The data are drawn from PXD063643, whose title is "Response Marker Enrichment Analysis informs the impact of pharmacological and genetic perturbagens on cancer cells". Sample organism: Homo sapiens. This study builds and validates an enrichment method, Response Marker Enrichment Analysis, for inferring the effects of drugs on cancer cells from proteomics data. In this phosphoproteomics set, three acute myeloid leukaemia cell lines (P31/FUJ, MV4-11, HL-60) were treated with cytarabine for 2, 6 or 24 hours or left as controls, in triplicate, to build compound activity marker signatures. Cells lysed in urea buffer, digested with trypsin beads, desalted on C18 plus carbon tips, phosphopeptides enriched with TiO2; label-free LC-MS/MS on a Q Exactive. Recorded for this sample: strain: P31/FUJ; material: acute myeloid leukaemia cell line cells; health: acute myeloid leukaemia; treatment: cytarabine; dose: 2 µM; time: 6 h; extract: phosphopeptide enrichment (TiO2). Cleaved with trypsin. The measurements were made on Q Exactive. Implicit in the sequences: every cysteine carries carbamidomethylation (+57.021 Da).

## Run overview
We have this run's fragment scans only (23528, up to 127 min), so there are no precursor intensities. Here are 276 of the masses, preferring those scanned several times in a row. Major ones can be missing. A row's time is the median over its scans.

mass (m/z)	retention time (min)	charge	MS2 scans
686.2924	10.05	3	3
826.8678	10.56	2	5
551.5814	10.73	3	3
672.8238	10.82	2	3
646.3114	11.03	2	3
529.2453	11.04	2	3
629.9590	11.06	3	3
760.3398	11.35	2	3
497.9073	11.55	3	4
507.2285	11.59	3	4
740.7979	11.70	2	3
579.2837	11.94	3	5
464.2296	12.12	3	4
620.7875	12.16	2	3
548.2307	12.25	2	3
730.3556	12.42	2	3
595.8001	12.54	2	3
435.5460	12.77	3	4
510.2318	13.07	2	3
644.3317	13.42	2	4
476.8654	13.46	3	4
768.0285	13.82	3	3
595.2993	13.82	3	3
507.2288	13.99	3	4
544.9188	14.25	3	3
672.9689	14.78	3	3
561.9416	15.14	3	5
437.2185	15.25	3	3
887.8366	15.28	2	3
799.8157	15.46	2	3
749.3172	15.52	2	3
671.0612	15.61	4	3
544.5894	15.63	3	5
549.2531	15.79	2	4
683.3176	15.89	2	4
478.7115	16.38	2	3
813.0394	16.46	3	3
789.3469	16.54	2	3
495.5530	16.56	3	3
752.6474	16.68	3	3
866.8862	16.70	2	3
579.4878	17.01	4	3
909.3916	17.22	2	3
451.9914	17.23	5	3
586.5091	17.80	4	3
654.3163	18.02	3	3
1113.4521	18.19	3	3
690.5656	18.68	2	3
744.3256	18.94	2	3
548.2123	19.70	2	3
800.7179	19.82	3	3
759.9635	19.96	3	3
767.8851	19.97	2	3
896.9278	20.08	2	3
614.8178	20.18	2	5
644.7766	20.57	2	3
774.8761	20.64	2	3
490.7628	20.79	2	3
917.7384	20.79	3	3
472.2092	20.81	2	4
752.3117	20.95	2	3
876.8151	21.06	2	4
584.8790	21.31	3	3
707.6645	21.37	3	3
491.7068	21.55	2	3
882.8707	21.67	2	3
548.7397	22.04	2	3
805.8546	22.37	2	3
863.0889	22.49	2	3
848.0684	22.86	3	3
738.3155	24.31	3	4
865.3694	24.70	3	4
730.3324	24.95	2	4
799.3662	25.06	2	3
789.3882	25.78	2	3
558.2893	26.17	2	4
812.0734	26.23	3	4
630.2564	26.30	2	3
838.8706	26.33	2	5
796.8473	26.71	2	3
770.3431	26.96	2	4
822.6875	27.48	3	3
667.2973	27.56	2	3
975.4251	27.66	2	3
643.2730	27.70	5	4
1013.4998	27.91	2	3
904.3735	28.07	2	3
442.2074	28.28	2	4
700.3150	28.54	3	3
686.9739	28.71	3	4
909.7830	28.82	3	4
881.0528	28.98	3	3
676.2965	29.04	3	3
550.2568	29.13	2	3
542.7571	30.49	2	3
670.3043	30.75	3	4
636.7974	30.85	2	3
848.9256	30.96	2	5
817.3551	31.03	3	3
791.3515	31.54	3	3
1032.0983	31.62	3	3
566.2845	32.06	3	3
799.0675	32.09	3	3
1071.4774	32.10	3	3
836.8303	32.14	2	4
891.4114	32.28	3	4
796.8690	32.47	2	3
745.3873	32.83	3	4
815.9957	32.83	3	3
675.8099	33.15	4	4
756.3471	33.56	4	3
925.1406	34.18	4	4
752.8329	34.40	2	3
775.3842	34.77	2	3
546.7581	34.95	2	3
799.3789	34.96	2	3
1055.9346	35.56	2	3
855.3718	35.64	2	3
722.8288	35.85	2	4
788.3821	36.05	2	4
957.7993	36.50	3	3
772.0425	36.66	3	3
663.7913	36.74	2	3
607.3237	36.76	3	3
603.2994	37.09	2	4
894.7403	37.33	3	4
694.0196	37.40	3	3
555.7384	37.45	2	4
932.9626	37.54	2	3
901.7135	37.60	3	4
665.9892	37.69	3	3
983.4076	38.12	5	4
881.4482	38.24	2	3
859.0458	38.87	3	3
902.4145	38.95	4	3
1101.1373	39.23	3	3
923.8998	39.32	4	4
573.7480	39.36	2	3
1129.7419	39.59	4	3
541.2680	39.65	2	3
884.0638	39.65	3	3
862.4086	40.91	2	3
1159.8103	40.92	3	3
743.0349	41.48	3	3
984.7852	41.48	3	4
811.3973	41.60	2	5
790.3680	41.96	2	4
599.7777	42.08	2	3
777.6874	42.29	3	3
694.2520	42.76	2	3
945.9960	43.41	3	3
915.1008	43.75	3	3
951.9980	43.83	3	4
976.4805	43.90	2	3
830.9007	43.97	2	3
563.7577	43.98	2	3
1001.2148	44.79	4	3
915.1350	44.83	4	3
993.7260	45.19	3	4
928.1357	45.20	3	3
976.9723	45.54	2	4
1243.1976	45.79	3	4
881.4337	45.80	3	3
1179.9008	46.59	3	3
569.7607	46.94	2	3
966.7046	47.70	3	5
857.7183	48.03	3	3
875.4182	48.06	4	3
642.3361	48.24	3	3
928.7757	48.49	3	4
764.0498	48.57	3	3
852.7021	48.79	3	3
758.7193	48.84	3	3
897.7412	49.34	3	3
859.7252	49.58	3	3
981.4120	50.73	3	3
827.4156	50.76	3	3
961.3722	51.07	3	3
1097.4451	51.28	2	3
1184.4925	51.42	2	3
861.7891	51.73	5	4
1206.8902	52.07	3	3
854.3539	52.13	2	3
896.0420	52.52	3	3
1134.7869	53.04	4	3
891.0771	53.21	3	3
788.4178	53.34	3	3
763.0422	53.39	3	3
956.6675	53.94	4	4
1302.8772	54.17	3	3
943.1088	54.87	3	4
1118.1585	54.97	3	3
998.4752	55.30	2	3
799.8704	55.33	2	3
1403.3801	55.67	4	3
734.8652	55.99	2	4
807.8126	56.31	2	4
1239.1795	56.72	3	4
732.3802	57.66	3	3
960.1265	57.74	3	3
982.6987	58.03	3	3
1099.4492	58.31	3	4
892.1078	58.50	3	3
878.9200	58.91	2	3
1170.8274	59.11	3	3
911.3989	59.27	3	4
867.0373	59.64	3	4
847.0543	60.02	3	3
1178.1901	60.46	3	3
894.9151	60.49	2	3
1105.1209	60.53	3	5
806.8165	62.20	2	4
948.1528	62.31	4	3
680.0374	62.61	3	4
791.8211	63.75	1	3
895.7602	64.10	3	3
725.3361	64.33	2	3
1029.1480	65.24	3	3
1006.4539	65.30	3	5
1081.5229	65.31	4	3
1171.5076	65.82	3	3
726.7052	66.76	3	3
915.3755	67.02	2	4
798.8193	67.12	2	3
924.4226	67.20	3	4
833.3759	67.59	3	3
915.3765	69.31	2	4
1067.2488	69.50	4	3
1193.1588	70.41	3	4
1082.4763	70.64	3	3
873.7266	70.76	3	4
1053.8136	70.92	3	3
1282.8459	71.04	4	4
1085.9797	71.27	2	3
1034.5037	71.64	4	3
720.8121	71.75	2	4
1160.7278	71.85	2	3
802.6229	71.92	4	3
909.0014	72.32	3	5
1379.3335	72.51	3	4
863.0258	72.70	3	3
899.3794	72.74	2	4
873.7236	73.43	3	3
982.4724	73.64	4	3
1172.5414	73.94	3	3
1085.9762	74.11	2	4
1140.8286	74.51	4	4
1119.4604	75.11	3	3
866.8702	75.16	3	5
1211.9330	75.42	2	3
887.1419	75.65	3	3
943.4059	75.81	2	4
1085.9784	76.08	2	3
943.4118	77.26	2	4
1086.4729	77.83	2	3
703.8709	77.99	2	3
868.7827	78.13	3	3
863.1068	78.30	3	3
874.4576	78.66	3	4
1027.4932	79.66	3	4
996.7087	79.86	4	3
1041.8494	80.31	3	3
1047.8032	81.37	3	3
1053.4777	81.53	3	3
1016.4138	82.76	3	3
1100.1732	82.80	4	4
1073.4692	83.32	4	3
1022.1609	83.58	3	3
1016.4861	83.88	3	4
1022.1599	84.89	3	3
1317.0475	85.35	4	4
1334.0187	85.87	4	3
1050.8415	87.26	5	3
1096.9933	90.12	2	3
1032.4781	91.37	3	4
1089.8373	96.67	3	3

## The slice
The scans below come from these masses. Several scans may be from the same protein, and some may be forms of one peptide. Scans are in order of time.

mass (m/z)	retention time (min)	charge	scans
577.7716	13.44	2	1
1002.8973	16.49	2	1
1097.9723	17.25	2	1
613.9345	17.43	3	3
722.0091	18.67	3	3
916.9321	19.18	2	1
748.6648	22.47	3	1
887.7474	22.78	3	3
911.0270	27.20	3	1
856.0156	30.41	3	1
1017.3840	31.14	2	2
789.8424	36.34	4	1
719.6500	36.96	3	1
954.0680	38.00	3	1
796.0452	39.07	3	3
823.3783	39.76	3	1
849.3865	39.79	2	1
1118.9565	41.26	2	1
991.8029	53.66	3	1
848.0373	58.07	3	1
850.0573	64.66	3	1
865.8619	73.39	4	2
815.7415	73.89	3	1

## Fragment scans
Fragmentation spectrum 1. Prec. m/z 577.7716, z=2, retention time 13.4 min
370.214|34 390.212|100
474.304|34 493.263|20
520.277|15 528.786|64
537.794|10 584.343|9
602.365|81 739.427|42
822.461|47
Explained peaks: 370.214 y6^2 | 474.304 y4 | 493.263 y8-H3PO4^2 | 528.786 p-H3PO4^2 | 584.343 y5-H2O | 602.365 y5 | 739.427 y6 | 822.461 y7-H3PO4
Assignment: AYT(ph)HQVVTR, near certain
From: Cyclin-dependent kinase 7 (CDK7, P50613)

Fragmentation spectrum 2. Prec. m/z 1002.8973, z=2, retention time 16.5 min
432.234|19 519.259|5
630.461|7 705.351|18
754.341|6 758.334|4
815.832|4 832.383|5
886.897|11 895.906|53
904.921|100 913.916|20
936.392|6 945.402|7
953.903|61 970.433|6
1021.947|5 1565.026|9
Explained peaks: 432.234 y4 | 519.259 y5 | 705.351 y14-H3PO4^2 | 754.341 y14^2 | 936.392 y18-H2O^2 | 945.402 y18^2 | 953.903 p-H3PO4^2
Assignment: DGSGT(ph)PSRHSLS(ph)GSSPGMK, long shot or DGSGT(ph)PSRHSLSGS(ph)SPGMK, long shot or DGSGT(ph)PSRHSLSGSS(ph)PGMK, long shot or DGSGT(ph)PSRHS(ph)LSGSSPGMK, long shot
The fragments leave the site open.
From: Serine/arginine repetitive matrix protein 2 (SRRM2, Q9UQ35), if the peptide is right

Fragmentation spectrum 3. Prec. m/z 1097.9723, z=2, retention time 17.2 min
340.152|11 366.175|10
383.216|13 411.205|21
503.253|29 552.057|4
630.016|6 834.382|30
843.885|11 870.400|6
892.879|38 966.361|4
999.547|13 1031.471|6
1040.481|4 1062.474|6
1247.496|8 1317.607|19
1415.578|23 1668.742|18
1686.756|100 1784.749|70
Explained peaks: 411.205 b6 | 503.253 y5 | 843.885 y20-H3PO4^2 | 892.879 y20^2 | 1062.474 y12-H3PO4 | 1247.496 y13 | 1317.607 y15-H3PO4 | 1415.578 y15 | 1686.756 y20-H3PO4 | 1784.749 y20
Assignment: GGPGAAPGGASPASSSSAASS(ph)PSSGR, long shot or GGPGAAPGGASPASSSSAAS(ph)SPSSGR, long shot or GGPGAAPGGASPASSSS(ph)AASSPSSGR, long shot
The fragments leave the site open.
From: Krueppel-like factor 16 (KLF16, Q9BXK1), if the peptide is right

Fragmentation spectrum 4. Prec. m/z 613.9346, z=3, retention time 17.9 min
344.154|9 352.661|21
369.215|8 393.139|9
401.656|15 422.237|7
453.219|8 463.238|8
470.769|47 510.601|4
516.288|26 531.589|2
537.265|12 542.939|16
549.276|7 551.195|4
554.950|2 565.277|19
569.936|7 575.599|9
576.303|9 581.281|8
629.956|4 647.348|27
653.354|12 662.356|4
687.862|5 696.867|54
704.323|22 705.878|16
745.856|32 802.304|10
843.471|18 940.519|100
Explained peaks: 401.656 b7-H3PO4^2 | 422.237 y8^2 | 470.769 y9^2 | 576.303 y5 | 581.281 p-H3PO4^3 | 647.348 y6 | 662.356 y13-H3PO4^2 | 745.856 y14-H3PO4^2 | 802.304 b7-H3PO4 | 843.471 y8 | 940.519 y9
Assignment: NHS(ph)GS(ph)RTPPVALNSSR, toss-up or NHS(ph)GSRT(ph)PPVALNSSR, toss-up
The fragments leave the site open.
From: Serine/arginine repetitive matrix protein 2 (SRRM2, Q9UQ35)

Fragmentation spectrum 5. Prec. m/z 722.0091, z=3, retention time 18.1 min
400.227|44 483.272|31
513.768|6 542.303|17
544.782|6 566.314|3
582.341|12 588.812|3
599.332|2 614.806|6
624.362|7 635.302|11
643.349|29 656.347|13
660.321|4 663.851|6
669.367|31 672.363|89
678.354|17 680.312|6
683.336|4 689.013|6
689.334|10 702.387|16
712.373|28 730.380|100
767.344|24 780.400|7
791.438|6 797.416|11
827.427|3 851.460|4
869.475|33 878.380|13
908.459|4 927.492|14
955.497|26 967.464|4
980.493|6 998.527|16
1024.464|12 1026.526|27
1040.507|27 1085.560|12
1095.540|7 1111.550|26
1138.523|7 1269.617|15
Explained peaks: 400.227 y3 | 483.272 y4-H3PO4 | 513.768 b10^2 | 542.303 b5 | 582.341 y5-H3PO4 | 635.302 b12^2 | 643.349 b6 | 669.367 y6-H3PO4 | 680.312 y5 | 702.387 a7 | 712.373 b7-H2O | 730.380 b7 | 767.344 y6 | 797.416 y7-H3PO4 | 827.427 b8 | 878.380 y7-NH3 | 927.492 a9 | 955.497 b9 | 998.527 a10 | 1026.526 b10 | 1040.507 y9-H3PO4 | 1111.550 y10-H3PO4 | 1269.617 b12
Assignment: RQGSITSPQANEQSVT(ph)PQR, near certain
From: Serine/arginine repetitive matrix protein 2 (SRRM2, Q9UQ35)

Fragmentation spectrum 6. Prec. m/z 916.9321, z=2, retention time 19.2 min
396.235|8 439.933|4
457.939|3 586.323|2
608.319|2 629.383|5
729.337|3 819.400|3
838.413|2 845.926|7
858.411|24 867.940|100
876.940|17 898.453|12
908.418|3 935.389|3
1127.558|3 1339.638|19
Explained peaks: 396.235 b4-H3PO4 | 867.940 p-H3PO4^2 | 898.453 y9 | 935.389 b8 | 1127.558 y11 | 1339.638 y13
Assignment: RGS(ph)LPDTQPSQGPSTPK, very likely
From: Kinesin-like protein KIF18B (KIF18B, Q86Y91)

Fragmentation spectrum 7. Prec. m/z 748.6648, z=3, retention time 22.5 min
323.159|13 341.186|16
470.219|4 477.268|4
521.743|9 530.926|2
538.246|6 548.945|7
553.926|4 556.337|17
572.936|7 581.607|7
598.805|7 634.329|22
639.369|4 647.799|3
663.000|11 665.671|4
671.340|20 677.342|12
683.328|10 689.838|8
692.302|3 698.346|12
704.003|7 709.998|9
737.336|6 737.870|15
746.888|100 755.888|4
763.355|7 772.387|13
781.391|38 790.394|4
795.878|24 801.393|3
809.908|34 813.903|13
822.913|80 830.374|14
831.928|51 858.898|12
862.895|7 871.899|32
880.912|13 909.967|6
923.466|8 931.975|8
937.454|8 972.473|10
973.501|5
Explained peaks: 470.219 b5-NH3 | 477.268 y8-H3PO4^2 | 556.337 y4 | 598.805 y10-H3PO4^2 | 634.329 y11-H3PO4^2 | 639.369 y5-H3PO4 | 647.799 y10^2 | 683.328 y11^2 | 698.346 y12-H3PO4^2 | 737.336 y5 | 746.888 y13-H3PO4^2 | 781.391 b8-H3PO4 | 795.878 y13^2 | 830.374 y14-H3PO4^2 | 880.912 y15-H3PO4^2 | 923.466 y7 | 937.454 y16-H3PO4^2
Assignment: QGSITS(ph)PQANEQSVT(ph)PQRR, very likely or QGSITS(ph)PQANEQS(ph)VTPQRR, long shot
The fragments leave the site open.
From: Serine/arginine repetitive matrix protein 2 (SRRM2, Q9UQ35)

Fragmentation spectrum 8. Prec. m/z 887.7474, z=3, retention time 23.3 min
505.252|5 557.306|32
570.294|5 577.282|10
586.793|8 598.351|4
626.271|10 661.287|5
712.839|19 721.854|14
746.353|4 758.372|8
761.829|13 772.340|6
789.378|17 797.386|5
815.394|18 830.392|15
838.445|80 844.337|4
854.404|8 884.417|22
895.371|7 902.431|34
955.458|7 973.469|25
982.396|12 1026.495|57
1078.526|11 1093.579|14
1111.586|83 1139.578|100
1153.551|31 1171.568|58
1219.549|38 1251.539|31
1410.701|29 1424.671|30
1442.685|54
Explained peaks: 557.306 y5 | 570.294 b12^2 | 577.282 y13-H3PO4^2 | 626.271 y13^2 | 712.839 y16-H3PO4^2 | 761.829 y16^2 | 797.386 y9-H3PO4 | 884.417 y10-H3PO4 | 895.371 y9 | 955.458 y11-H3PO4 | 982.396 y10 | 1026.495 b11 | 1111.586 a12 | 1139.578 b12 | 1153.551 y13-H3PO4 | 1251.539 y13 | 1410.701 b15 | 1424.671 y16-H3PO4
Assignment: ATASPRPSSGNIPSSPTASGGGS(ph)PTSPR, toss-up or ATASPRPSSGNIPSSPT(ph)ASGGGSPTSPR, long shot or ATASPRPSSGNIPSS(ph)PTASGGGSPTSPR, long shot or ATASPRPSSGNIPSSPTAS(ph)GGGSPTSPR, long shot
The fragments leave the site open.
From: Bridging integrator 2 (BIN2, Q9UBW5)

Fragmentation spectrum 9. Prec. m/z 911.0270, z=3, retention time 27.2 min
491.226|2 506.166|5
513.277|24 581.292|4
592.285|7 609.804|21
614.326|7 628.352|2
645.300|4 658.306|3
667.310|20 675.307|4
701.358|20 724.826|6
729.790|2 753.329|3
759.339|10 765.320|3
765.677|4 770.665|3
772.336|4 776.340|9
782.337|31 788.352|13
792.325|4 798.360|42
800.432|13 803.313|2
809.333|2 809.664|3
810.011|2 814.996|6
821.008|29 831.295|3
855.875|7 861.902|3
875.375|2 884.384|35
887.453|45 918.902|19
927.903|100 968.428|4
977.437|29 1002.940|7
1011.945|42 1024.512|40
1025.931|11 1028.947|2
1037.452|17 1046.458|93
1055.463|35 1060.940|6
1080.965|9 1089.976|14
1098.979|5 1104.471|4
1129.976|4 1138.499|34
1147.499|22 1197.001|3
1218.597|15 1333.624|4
Explained peaks: 506.166 b5-H2O | 513.277 y5 | 581.292 y11^2 | 609.804 y12^2 | 614.326 y6 | 658.306 y13-H2O^2 | 667.310 y13^2 | 701.358 y7 | 724.826 y14^2 | 798.360 y15^2 | 800.432 y8 | 855.875 y16^2 | 875.375 y17-H2O^2 | 884.384 y17^2 | 887.453 y9 | 918.902 y18-H2O^2 | 927.903 y18^2 | 968.428 y19-H2O^2 | 977.437 y19^2 | 1011.945 y20-H3PO4^2 | 1024.512 y10 | 1055.463 y21-H3PO4^2 | 1060.940 y20^2 | 1098.979 y22-H3PO4^2 | 1104.471 y21^2 | 1147.499 y23-H3PO4^2 | 1218.597 y12 | 1333.624 y13
Assignment: ATS(ph)PSSS(ph)VSGDFDDGHHSVSTPGPSR, likely or AT(ph)SPSSS(ph)VSGDFDDGHHSVSTPGPSR, long shot or ATS(ph)PSSSVS(ph)GDFDDGHHSVSTPGPSR, long shot
The fragments leave the site open.
From: Protein polybromo-1 (PBRM1, Q86U86)

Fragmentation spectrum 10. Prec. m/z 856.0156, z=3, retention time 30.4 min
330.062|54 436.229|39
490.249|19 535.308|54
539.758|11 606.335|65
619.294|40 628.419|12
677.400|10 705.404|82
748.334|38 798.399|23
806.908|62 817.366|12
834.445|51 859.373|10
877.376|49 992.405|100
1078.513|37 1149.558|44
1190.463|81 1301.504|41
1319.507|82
Explained peaks: 436.229 b4 | 490.249 y4 | 539.758 b10^2 | 606.335 b6 | 619.294 y5 | 705.404 b7 | 748.334 y6 | 834.445 b8 | 859.373 y7-H2O | 877.376 y7 | 992.405 y8 | 1078.513 b10 | 1149.558 b11 | 1190.463 y10-H3PO4 | 1319.507 y11-H3PO4
Assignment: GQHLVAVEEDAES(ph)EDEEEEDVK, near certain
From: Nucleophosmin (NPM1, P06748)

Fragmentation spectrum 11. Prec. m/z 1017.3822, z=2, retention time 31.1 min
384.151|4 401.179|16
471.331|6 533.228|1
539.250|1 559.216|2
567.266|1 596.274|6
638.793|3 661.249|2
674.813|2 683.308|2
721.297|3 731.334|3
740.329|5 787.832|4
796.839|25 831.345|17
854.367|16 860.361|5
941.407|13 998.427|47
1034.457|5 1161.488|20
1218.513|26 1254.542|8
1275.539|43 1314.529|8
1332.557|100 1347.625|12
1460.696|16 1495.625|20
Explained peaks: 661.249 b8-H3PO4 | 1218.513 y8 | 1275.539 b12 | 1314.529 y10-H2O | 1332.557 y10
Assignment: GGTTM(ox)AS(ph)GGRFRCPS(ph)CR, long shot or GGT(ph)TM(ox)ASGGRFRCPS(ph)CR, long shot or GGTT(ph)M(ox)ASGGRFRCPS(ph)CR, long shot
The fragments leave the site open.
From: Tripartite motif-containing protein 55 (TRIM55, Q9BYV6), if the peptide is right

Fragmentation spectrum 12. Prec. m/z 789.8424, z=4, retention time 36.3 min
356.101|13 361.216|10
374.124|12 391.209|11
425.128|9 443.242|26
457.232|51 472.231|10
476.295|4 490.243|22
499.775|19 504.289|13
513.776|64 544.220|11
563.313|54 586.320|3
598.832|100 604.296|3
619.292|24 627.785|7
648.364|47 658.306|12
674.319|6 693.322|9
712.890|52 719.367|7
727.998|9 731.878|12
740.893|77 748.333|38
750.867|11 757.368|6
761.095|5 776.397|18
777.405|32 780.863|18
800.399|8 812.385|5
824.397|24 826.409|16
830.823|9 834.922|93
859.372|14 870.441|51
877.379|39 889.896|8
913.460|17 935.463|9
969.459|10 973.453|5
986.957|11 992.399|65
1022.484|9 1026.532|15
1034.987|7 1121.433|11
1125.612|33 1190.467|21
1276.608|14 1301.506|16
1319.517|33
Against scan 10, the neutral mass is about 590.32 Da heavier. Shared peaks include that scan's y4, y5, y6, y7 and y8. Shifted by that mass, divided by the ion's charge: scan 10's b4 to 1026.532 (b10 here), b10^2 to 834.922 (b16^2 here).
Explained peaks: 391.209 b4 | 457.232 b9^2 | 472.231 y4-H2O | 476.295 a5 | 490.243 y4 | 504.289 b5 | 513.776 b10^2 | 563.313 b11^2 | 598.832 b12^2 | 619.292 y5 | 648.364 b13^2 | 712.890 b14^2 | 748.333 y6 | 776.397 b8 | 777.405 b15^2 | 826.409 b16-NH3^2 | 834.922 b16^2 | 859.372 y7-H2O | 870.441 b17^2 | 877.379 y7 | 913.460 b9 | 969.459 b19-H3PO4^2 | 992.399 y8 | 1026.532 b10 | 1121.433 y9 | 1125.612 b11 | 1190.467 y10-H3PO4 | 1319.517 y11-H3PO4
Assignment: GPVHISGQHLVAVEEDAES(ph)EDEEEEDVK, near certain
From: Nucleophosmin (NPM1, P06748)

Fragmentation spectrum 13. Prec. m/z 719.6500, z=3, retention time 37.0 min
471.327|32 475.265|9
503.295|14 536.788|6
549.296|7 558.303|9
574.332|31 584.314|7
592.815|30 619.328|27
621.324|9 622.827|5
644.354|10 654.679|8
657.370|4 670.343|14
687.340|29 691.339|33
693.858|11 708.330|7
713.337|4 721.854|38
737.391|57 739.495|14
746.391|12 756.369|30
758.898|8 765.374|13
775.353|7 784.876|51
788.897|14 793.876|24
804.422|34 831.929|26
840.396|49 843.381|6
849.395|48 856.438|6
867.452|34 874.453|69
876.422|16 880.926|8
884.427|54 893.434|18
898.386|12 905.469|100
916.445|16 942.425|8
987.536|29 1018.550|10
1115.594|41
Explained peaks: 503.295 y4 | 574.332 y5 | 622.827 y10^2 | 687.340 y11^2 | 721.854 y12-H3PO4^2 | 737.391 y6 | 765.374 y13-H3PO4^2 | 793.876 y14-H3PO4^2 | 856.438 y7-H2O | 874.453 y7 | 893.434 y16-H3PO4^2 | 898.386 y15-NH3^2 | 942.425 y16^2 | 987.536 y8
Assignment: SWAQGSS(ph)EQELHYASLQR, very likely or SWAQGS(ph)SEQELHYASLQR, long shot
The fragments leave the site open.
From: Leukocyte-specific transcript 1 protein (LST1, O00453)

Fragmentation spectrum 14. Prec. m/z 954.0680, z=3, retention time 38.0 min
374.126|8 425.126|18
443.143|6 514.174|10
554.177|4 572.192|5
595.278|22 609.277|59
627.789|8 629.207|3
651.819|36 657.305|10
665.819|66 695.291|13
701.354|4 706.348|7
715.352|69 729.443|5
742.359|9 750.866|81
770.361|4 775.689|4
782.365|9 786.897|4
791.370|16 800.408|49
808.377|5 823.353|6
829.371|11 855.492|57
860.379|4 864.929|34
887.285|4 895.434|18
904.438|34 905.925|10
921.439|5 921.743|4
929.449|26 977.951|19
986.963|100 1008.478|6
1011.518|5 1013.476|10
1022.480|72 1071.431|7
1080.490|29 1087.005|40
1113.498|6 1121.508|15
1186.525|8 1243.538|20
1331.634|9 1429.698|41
Explained peaks: 609.277 b12^2 | 657.305 b13-NH3^2 | 665.819 b13^2 | 695.291 b7 | 706.348 b14-H2O^2 | 715.352 b14^2 | 742.359 b15-NH3^2 | 750.866 b15^2 | 800.408 b16^2 | 808.377 b8 | 864.929 b17^2 | 929.449 b18^2 | 977.951 b19-H2O^2 | 986.963 b19^2 | 1013.476 b20-H2O^2 | 1022.480 b20^2 | 1080.490 b11 | 1087.005 b21^2 | 1121.508 b22-H3PO4^2 | 1243.538 b24-H3PO4^2 | 1429.698 b14
Assignment: CGSGPVHISGQHLVAVEEDAES(ph)EDEE, very likely
From: Nucleophosmin (NPM1, P06748)

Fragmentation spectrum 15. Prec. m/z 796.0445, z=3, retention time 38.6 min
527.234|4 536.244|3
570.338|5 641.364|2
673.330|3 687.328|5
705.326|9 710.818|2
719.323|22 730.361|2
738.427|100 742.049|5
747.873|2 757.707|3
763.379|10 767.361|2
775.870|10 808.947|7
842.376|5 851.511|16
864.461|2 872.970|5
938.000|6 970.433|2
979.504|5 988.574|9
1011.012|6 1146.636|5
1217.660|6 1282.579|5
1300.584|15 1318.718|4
Explained peaks: 570.338 y6 | 641.364 y7 | 719.323 b14-H3PO4^2 | 738.427 y8 | 763.379 p-H3PO4^3 | 775.870 b15-H3PO4^2 | 808.947 y17^2 | 842.376 b8-H3PO4 | 851.511 y9 | 864.461 y18-NH3^2 | 872.970 y18^2 | 970.433 b9-H3PO4 | 988.574 y10 | 1011.012 y20^2 | 1146.636 y12 | 1217.660 y13 | 1300.584 b13-H3PO4 | 1318.718 y14
Assignment: S(ph)PTM(ox)EQAVQTASAHLPAPAAVGR, very likely or SPT(ph)M(ox)EQAVQTASAHLPAPAAVGR, long shot
The fragments leave the site open.
From: Protein LSM14 homolog A (LSM14A, Q8ND56)

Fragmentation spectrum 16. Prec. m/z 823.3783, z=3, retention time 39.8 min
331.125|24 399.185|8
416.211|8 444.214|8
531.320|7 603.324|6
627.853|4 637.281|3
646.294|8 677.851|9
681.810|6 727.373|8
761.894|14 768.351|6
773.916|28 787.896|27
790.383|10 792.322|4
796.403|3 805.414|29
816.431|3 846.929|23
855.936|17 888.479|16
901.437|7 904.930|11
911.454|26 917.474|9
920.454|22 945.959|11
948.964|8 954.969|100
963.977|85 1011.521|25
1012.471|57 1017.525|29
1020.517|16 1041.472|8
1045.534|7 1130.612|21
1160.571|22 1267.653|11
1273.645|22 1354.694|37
Explained peaks: 331.125 b4 | 416.211 a5 | 444.214 b5 | 531.320 y4 | 677.851 y11^2 | 727.373 y12^2 | 761.894 y13-H3PO4^2 | 805.414 y14-H3PO4^2 | 855.936 y15-H3PO4^2 | 888.479 y7 | 904.930 y15^2 | 920.454 y16-H3PO4^2 | 963.977 y17-H3PO4^2 | 1017.525 y8 | 1020.517 y18-H3PO4^2 | 1130.612 y9 | 1267.653 y10 | 1354.694 y11
Assignment: GSDALSETSS(ph)VSHIEDLEKVER, very likely or GSDALSETS(ph)SVSHIEDLEKVER, long shot
The fragments leave the site open.
From: Pyridoxal-dependent decarboxylase domain-containing protein 1 (PDXDC1, Q6P996)

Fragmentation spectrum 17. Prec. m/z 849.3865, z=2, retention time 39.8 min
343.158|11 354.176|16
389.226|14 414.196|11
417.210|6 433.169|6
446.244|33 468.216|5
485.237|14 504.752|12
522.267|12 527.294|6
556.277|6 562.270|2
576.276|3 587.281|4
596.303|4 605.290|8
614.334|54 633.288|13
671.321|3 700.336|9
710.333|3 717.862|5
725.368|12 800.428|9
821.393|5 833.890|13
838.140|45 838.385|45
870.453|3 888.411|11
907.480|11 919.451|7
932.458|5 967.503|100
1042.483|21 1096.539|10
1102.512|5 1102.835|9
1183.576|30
Explained peaks: 354.176 internal-PQQ | 417.210 b4-H3PO4 | 446.244 y4 | 522.267 internal-PQQPA | 614.334 y6 | 633.288 b6-H3PO4 | 700.336 y13-H3PO4^2 | 725.368 y7-NH3 | 870.453 y8 | 967.503 y9 | 1096.539 y10 | 1183.576 y11
Assignment: SLS(ph)FSEPQQPAPAMK, very likely or S(ph)LSFSEPQQPAPAMK, long shot
The fragments leave the site open.
From: Zinc finger protein 395 (ZNF395, Q9H8N7)

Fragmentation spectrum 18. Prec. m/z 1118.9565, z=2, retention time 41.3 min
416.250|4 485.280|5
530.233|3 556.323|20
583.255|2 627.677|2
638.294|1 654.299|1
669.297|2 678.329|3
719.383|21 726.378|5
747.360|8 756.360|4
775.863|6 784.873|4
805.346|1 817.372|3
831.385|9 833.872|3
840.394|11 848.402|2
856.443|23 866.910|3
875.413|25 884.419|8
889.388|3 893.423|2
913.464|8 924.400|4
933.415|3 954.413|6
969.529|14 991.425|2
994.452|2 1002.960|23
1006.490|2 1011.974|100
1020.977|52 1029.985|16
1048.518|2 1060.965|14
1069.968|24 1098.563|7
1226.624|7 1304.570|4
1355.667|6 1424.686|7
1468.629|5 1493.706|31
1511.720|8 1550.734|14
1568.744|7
Explained peaks: 485.280 y4-H3PO4 | 530.233 b5 | 556.323 y5-H3PO4 | 583.255 y4 | 654.299 y5 | 678.329 y11-H3PO4^2 | 719.383 y6-H3PO4 | 805.346 y13-H3PO4^2 | 817.372 y6 | 833.872 y14-H3PO4^2 | 856.443 y7-H3PO4 | 933.415 y16-H3PO4^2 | 954.413 y7 | 969.529 y8-H3PO4 | 1069.968 p-H3PO4^2 | 1098.563 y9-H3PO4 | 1226.624 y10-H3PO4 | 1355.667 y11-H3PO4
Assignment: SWAQGSS(ph)EQELHYAS(ph)LQR, toss-up or SWAQGS(ph)SEQELHYAS(ph)LQR, toss-up
The fragments leave the site open.
From: Leukocyte-specific transcript 1 protein (LST1, O00453)

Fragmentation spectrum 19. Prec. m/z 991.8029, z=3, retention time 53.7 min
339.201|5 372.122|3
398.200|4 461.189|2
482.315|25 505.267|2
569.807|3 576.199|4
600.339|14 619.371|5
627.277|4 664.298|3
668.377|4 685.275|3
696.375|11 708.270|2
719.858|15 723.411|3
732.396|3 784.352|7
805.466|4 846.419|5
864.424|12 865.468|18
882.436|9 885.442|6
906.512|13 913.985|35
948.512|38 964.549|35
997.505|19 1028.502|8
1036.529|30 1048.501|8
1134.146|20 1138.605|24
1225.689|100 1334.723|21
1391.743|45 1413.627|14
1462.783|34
Explained peaks: 339.201 internal-PGLA | 398.200 b4-H3PO4 | 482.315 y4 | 569.807 y10^2 | 576.199 b5-NH3 | 619.371 y5 | 696.375 y13^2 | 805.466 y7 | 865.468 y17^2 | 882.436 b9-H3PO4 | 906.512 y8 | 948.512 y19-H3PO4^2 | 997.505 y19^2 | 1138.605 y10 | 1334.723 y12 | 1391.743 y13 | 1413.627 b14-H3PO4 | 1462.783 y14
Assignment: TVQS(ph)PNSSVPS(ph)PGLAGPVTMTSVHPPIR, likely or TVQSPNS(ph)SVPS(ph)PGLAGPVTMTSVHPPIR, long shot or T(ph)VQSPNSSVPS(ph)PGLAGPVTMTSVHPPIR, long shot or TVQSPNSS(ph)VPS(ph)PGLAGPVTMTSVHPPIR, long shot
The fragments leave the site open.
From: Transcription intermediary factor 1-alpha (TRIM24, O15164)

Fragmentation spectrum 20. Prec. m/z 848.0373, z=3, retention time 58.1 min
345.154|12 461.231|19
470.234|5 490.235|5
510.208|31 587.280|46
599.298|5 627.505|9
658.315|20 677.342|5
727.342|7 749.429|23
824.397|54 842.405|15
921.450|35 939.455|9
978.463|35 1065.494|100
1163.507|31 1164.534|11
Explained peaks: 345.154 b3 | 461.231 y9-H2O^2 | 470.234 y9^2 | 490.235 y4 | 587.280 y5 | 658.315 y6 | 727.342 y7-H2O | 824.397 y8-H2O | 842.405 y8 | 921.450 b9 | 939.455 y9 | 978.463 y10-H2O | 1065.494 y11-H3PO4
Assignment: NVMSAFGLTDDQVS(ph)GPPSAPAEDR selected as M+1, toss-up or NVMSAFGLTDDQVSGPPS(ph)APAEDR selected as M+1, toss-up
The fragments leave the site open.
From: Protein TFG (TFG, Q92734)

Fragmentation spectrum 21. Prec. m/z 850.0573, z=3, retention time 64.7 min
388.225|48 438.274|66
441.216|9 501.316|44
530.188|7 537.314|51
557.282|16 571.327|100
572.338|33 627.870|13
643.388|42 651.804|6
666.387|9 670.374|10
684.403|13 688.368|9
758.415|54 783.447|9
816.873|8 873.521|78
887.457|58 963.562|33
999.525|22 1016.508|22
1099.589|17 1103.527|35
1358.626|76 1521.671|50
Explained peaks: 388.225 y4 | 501.316 y5 | 643.388 y7 | 688.368 b7 | 758.415 y8 | 783.447 b8-H2O | 887.457 y9 | 1016.508 y10 | 1103.527 y11 | 1358.626 y14-H3PO4 | 1521.671 y15-H3PO4
Assignment: LSAITMALQYGS(ph)ESEEDAALAAAR, likely
From: Protein polybromo-1 (PBRM1, Q86U86), if the peptide is right

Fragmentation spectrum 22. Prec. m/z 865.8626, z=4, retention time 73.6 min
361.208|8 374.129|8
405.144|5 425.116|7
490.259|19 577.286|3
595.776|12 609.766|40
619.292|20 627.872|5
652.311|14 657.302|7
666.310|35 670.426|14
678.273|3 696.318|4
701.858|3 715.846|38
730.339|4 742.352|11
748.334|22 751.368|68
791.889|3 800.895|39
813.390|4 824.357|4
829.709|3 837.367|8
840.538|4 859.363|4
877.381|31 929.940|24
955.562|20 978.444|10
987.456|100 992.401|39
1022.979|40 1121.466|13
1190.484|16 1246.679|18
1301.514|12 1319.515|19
Relative to scan 12, this peptide measures about 304.08 Da heavier. Recurring here: scan 12's y5, y6, y7 and y8.
Explained peaks: 361.208 y3 | 490.259 y4 | 619.292 y5 | 657.302 b13-NH3^2 | 730.339 y6-H2O | 742.352 b15-NH3^2 | 748.334 y6 | 791.889 b16-NH3^2 | 859.363 y7-H2O | 877.381 y7 | 978.444 b19-NH3^2 | 992.401 y8 | 1121.466 y9 | 1190.484 y10-H3PO4 | 1319.515 y11-H3PO4
Assignment: CGSGPVHISGQHLVAVEEDAES(ph)EDEEEEDVK, toss-up or CGSGPVHIS(ph)GQHLVAVEEDAESEDEEEEDVK, long shot or CGS(ph)GPVHISGQHLVAVEEDAESEDEEEEDVK, long shot
The fragments leave the site open.
From: Nucleophosmin (NPM1, P06748)

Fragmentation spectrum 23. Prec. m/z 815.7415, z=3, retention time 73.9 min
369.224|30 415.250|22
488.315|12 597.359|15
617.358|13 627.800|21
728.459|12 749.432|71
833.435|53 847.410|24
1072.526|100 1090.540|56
Explained peaks: 415.250 b4 | 488.315 y4 | 597.359 b6-H2O | 617.358 y5 | 728.459 b7 | 833.435 y7 | 1090.540 y10-H3PO4
Assignment: SILTSLLLNSSQSS(ph)TSEETVLR, toss-up or SILTSLLLNSSQS(ph)STSEETVLR, long shot or SILTSLLLNSSQSST(ph)SEETVLR, long shot
The fragments leave the site open.
From: Transcription intermediary factor 1-alpha (TRIM24, O15164)

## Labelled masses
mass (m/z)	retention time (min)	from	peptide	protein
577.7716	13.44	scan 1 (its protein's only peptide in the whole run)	AYT(ph)HQVVTR	CDK7 (rests on one peptide)
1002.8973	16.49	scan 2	DGSGT(ph)PSRHSLS(ph)GSSPGMK (only a guess)	SRRM2, if the peptide is right
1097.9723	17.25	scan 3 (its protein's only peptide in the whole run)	GGPGAAPGGASPASSSSAASS(ph)PSSGR (only a guess)	KLF16, if the peptide is right (rests on one peptide)
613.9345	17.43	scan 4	NHS(ph)GS(ph)RTPPVALNSSR (site uncertain)	SRRM2
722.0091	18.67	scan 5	RQGSITSPQANEQSVT(ph)PQR	SRRM2
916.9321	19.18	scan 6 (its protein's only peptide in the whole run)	RGS(ph)LPDTQPSQGPSTPK	KIF18B (rests on one peptide)
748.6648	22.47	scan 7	QGSITS(ph)PQANEQSVT(ph)PQRR (site uncertain)	SRRM2
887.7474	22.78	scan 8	ATASPRPSSGNIPSSPTASGGGS(ph)PTSPR (site uncertain)	BIN2
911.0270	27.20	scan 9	ATS(ph)PSSS(ph)VSGDFDDGHHSVSTPGPSR (site uncertain)	PBRM1
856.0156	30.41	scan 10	GQHLVAVEEDAES(ph)EDEEEEDVK	NPM1
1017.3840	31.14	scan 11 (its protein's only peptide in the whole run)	GGTTM(ox)AS(ph)GGRFRCPS(ph)CR (only a guess)	TRIM55, if the peptide is right (rests on one peptide)
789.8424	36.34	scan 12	GPVHISGQHLVAVEEDAES(ph)EDEEEEDVK	NPM1
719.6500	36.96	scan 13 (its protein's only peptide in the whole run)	SWAQGSS(ph)EQELHYASLQR (site uncertain)	LST1 (rests on one peptide)
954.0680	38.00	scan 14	CGSGPVHISGQHLVAVEEDAES(ph)EDEE	NPM1
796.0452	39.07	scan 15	S(ph)PTM(ox)EQAVQTASAHLPAPAAVGR (site uncertain)	LSM14A
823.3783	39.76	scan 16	GSDALSETSS(ph)VSHIEDLEKVER (site uncertain)	PDXDC1
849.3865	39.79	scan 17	SLS(ph)FSEPQQPAPAMK (site uncertain)	ZNF395
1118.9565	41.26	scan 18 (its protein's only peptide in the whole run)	SWAQGSS(ph)EQELHYAS(ph)LQR (site uncertain)	LST1 (rests on one peptide)
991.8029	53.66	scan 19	TVQS(ph)PNSSVPS(ph)PGLAGPVTMTSVHPPIR (site uncertain)	TRIM24
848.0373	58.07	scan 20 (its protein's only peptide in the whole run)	NVMSAFGLTDDQVS(ph)GPPSAPAEDR selected as M+1 (site uncertain)	TFG (rests on one peptide)
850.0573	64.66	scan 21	LSAITMALQYGS(ph)ESEEDAALAAAR (uncertain)	PBRM1, if the peptide is right
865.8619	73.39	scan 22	CGSGPVHISGQHLVAVEEDAES(ph)EDEEEEDVK (site uncertain)	NPM1
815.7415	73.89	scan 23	SILTSLLLNSSQSS(ph)TSEETVLR (site uncertain)	TRIM24

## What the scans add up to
- Scans 4, 5 and 7: 3 peptides of Serine/arginine repetitive matrix protein 2 (SRRM2, Q9UQ35). These scans cover residues 851-870 and 2098-2113 of its 2752 residues. Scan 2 may belong here too.
- Scans 10, 12, 14 and 22: 4 peptides of Nucleophosmin (NPM1, P06748). These scans cover residues 104-134 of its 294 residues.
- Scans 19 and 23: 2 peptides of Transcription intermediary factor 1-alpha (TRIM24, O15164). These scans cover residues 657-684 and 758-779 of its 1050 residues.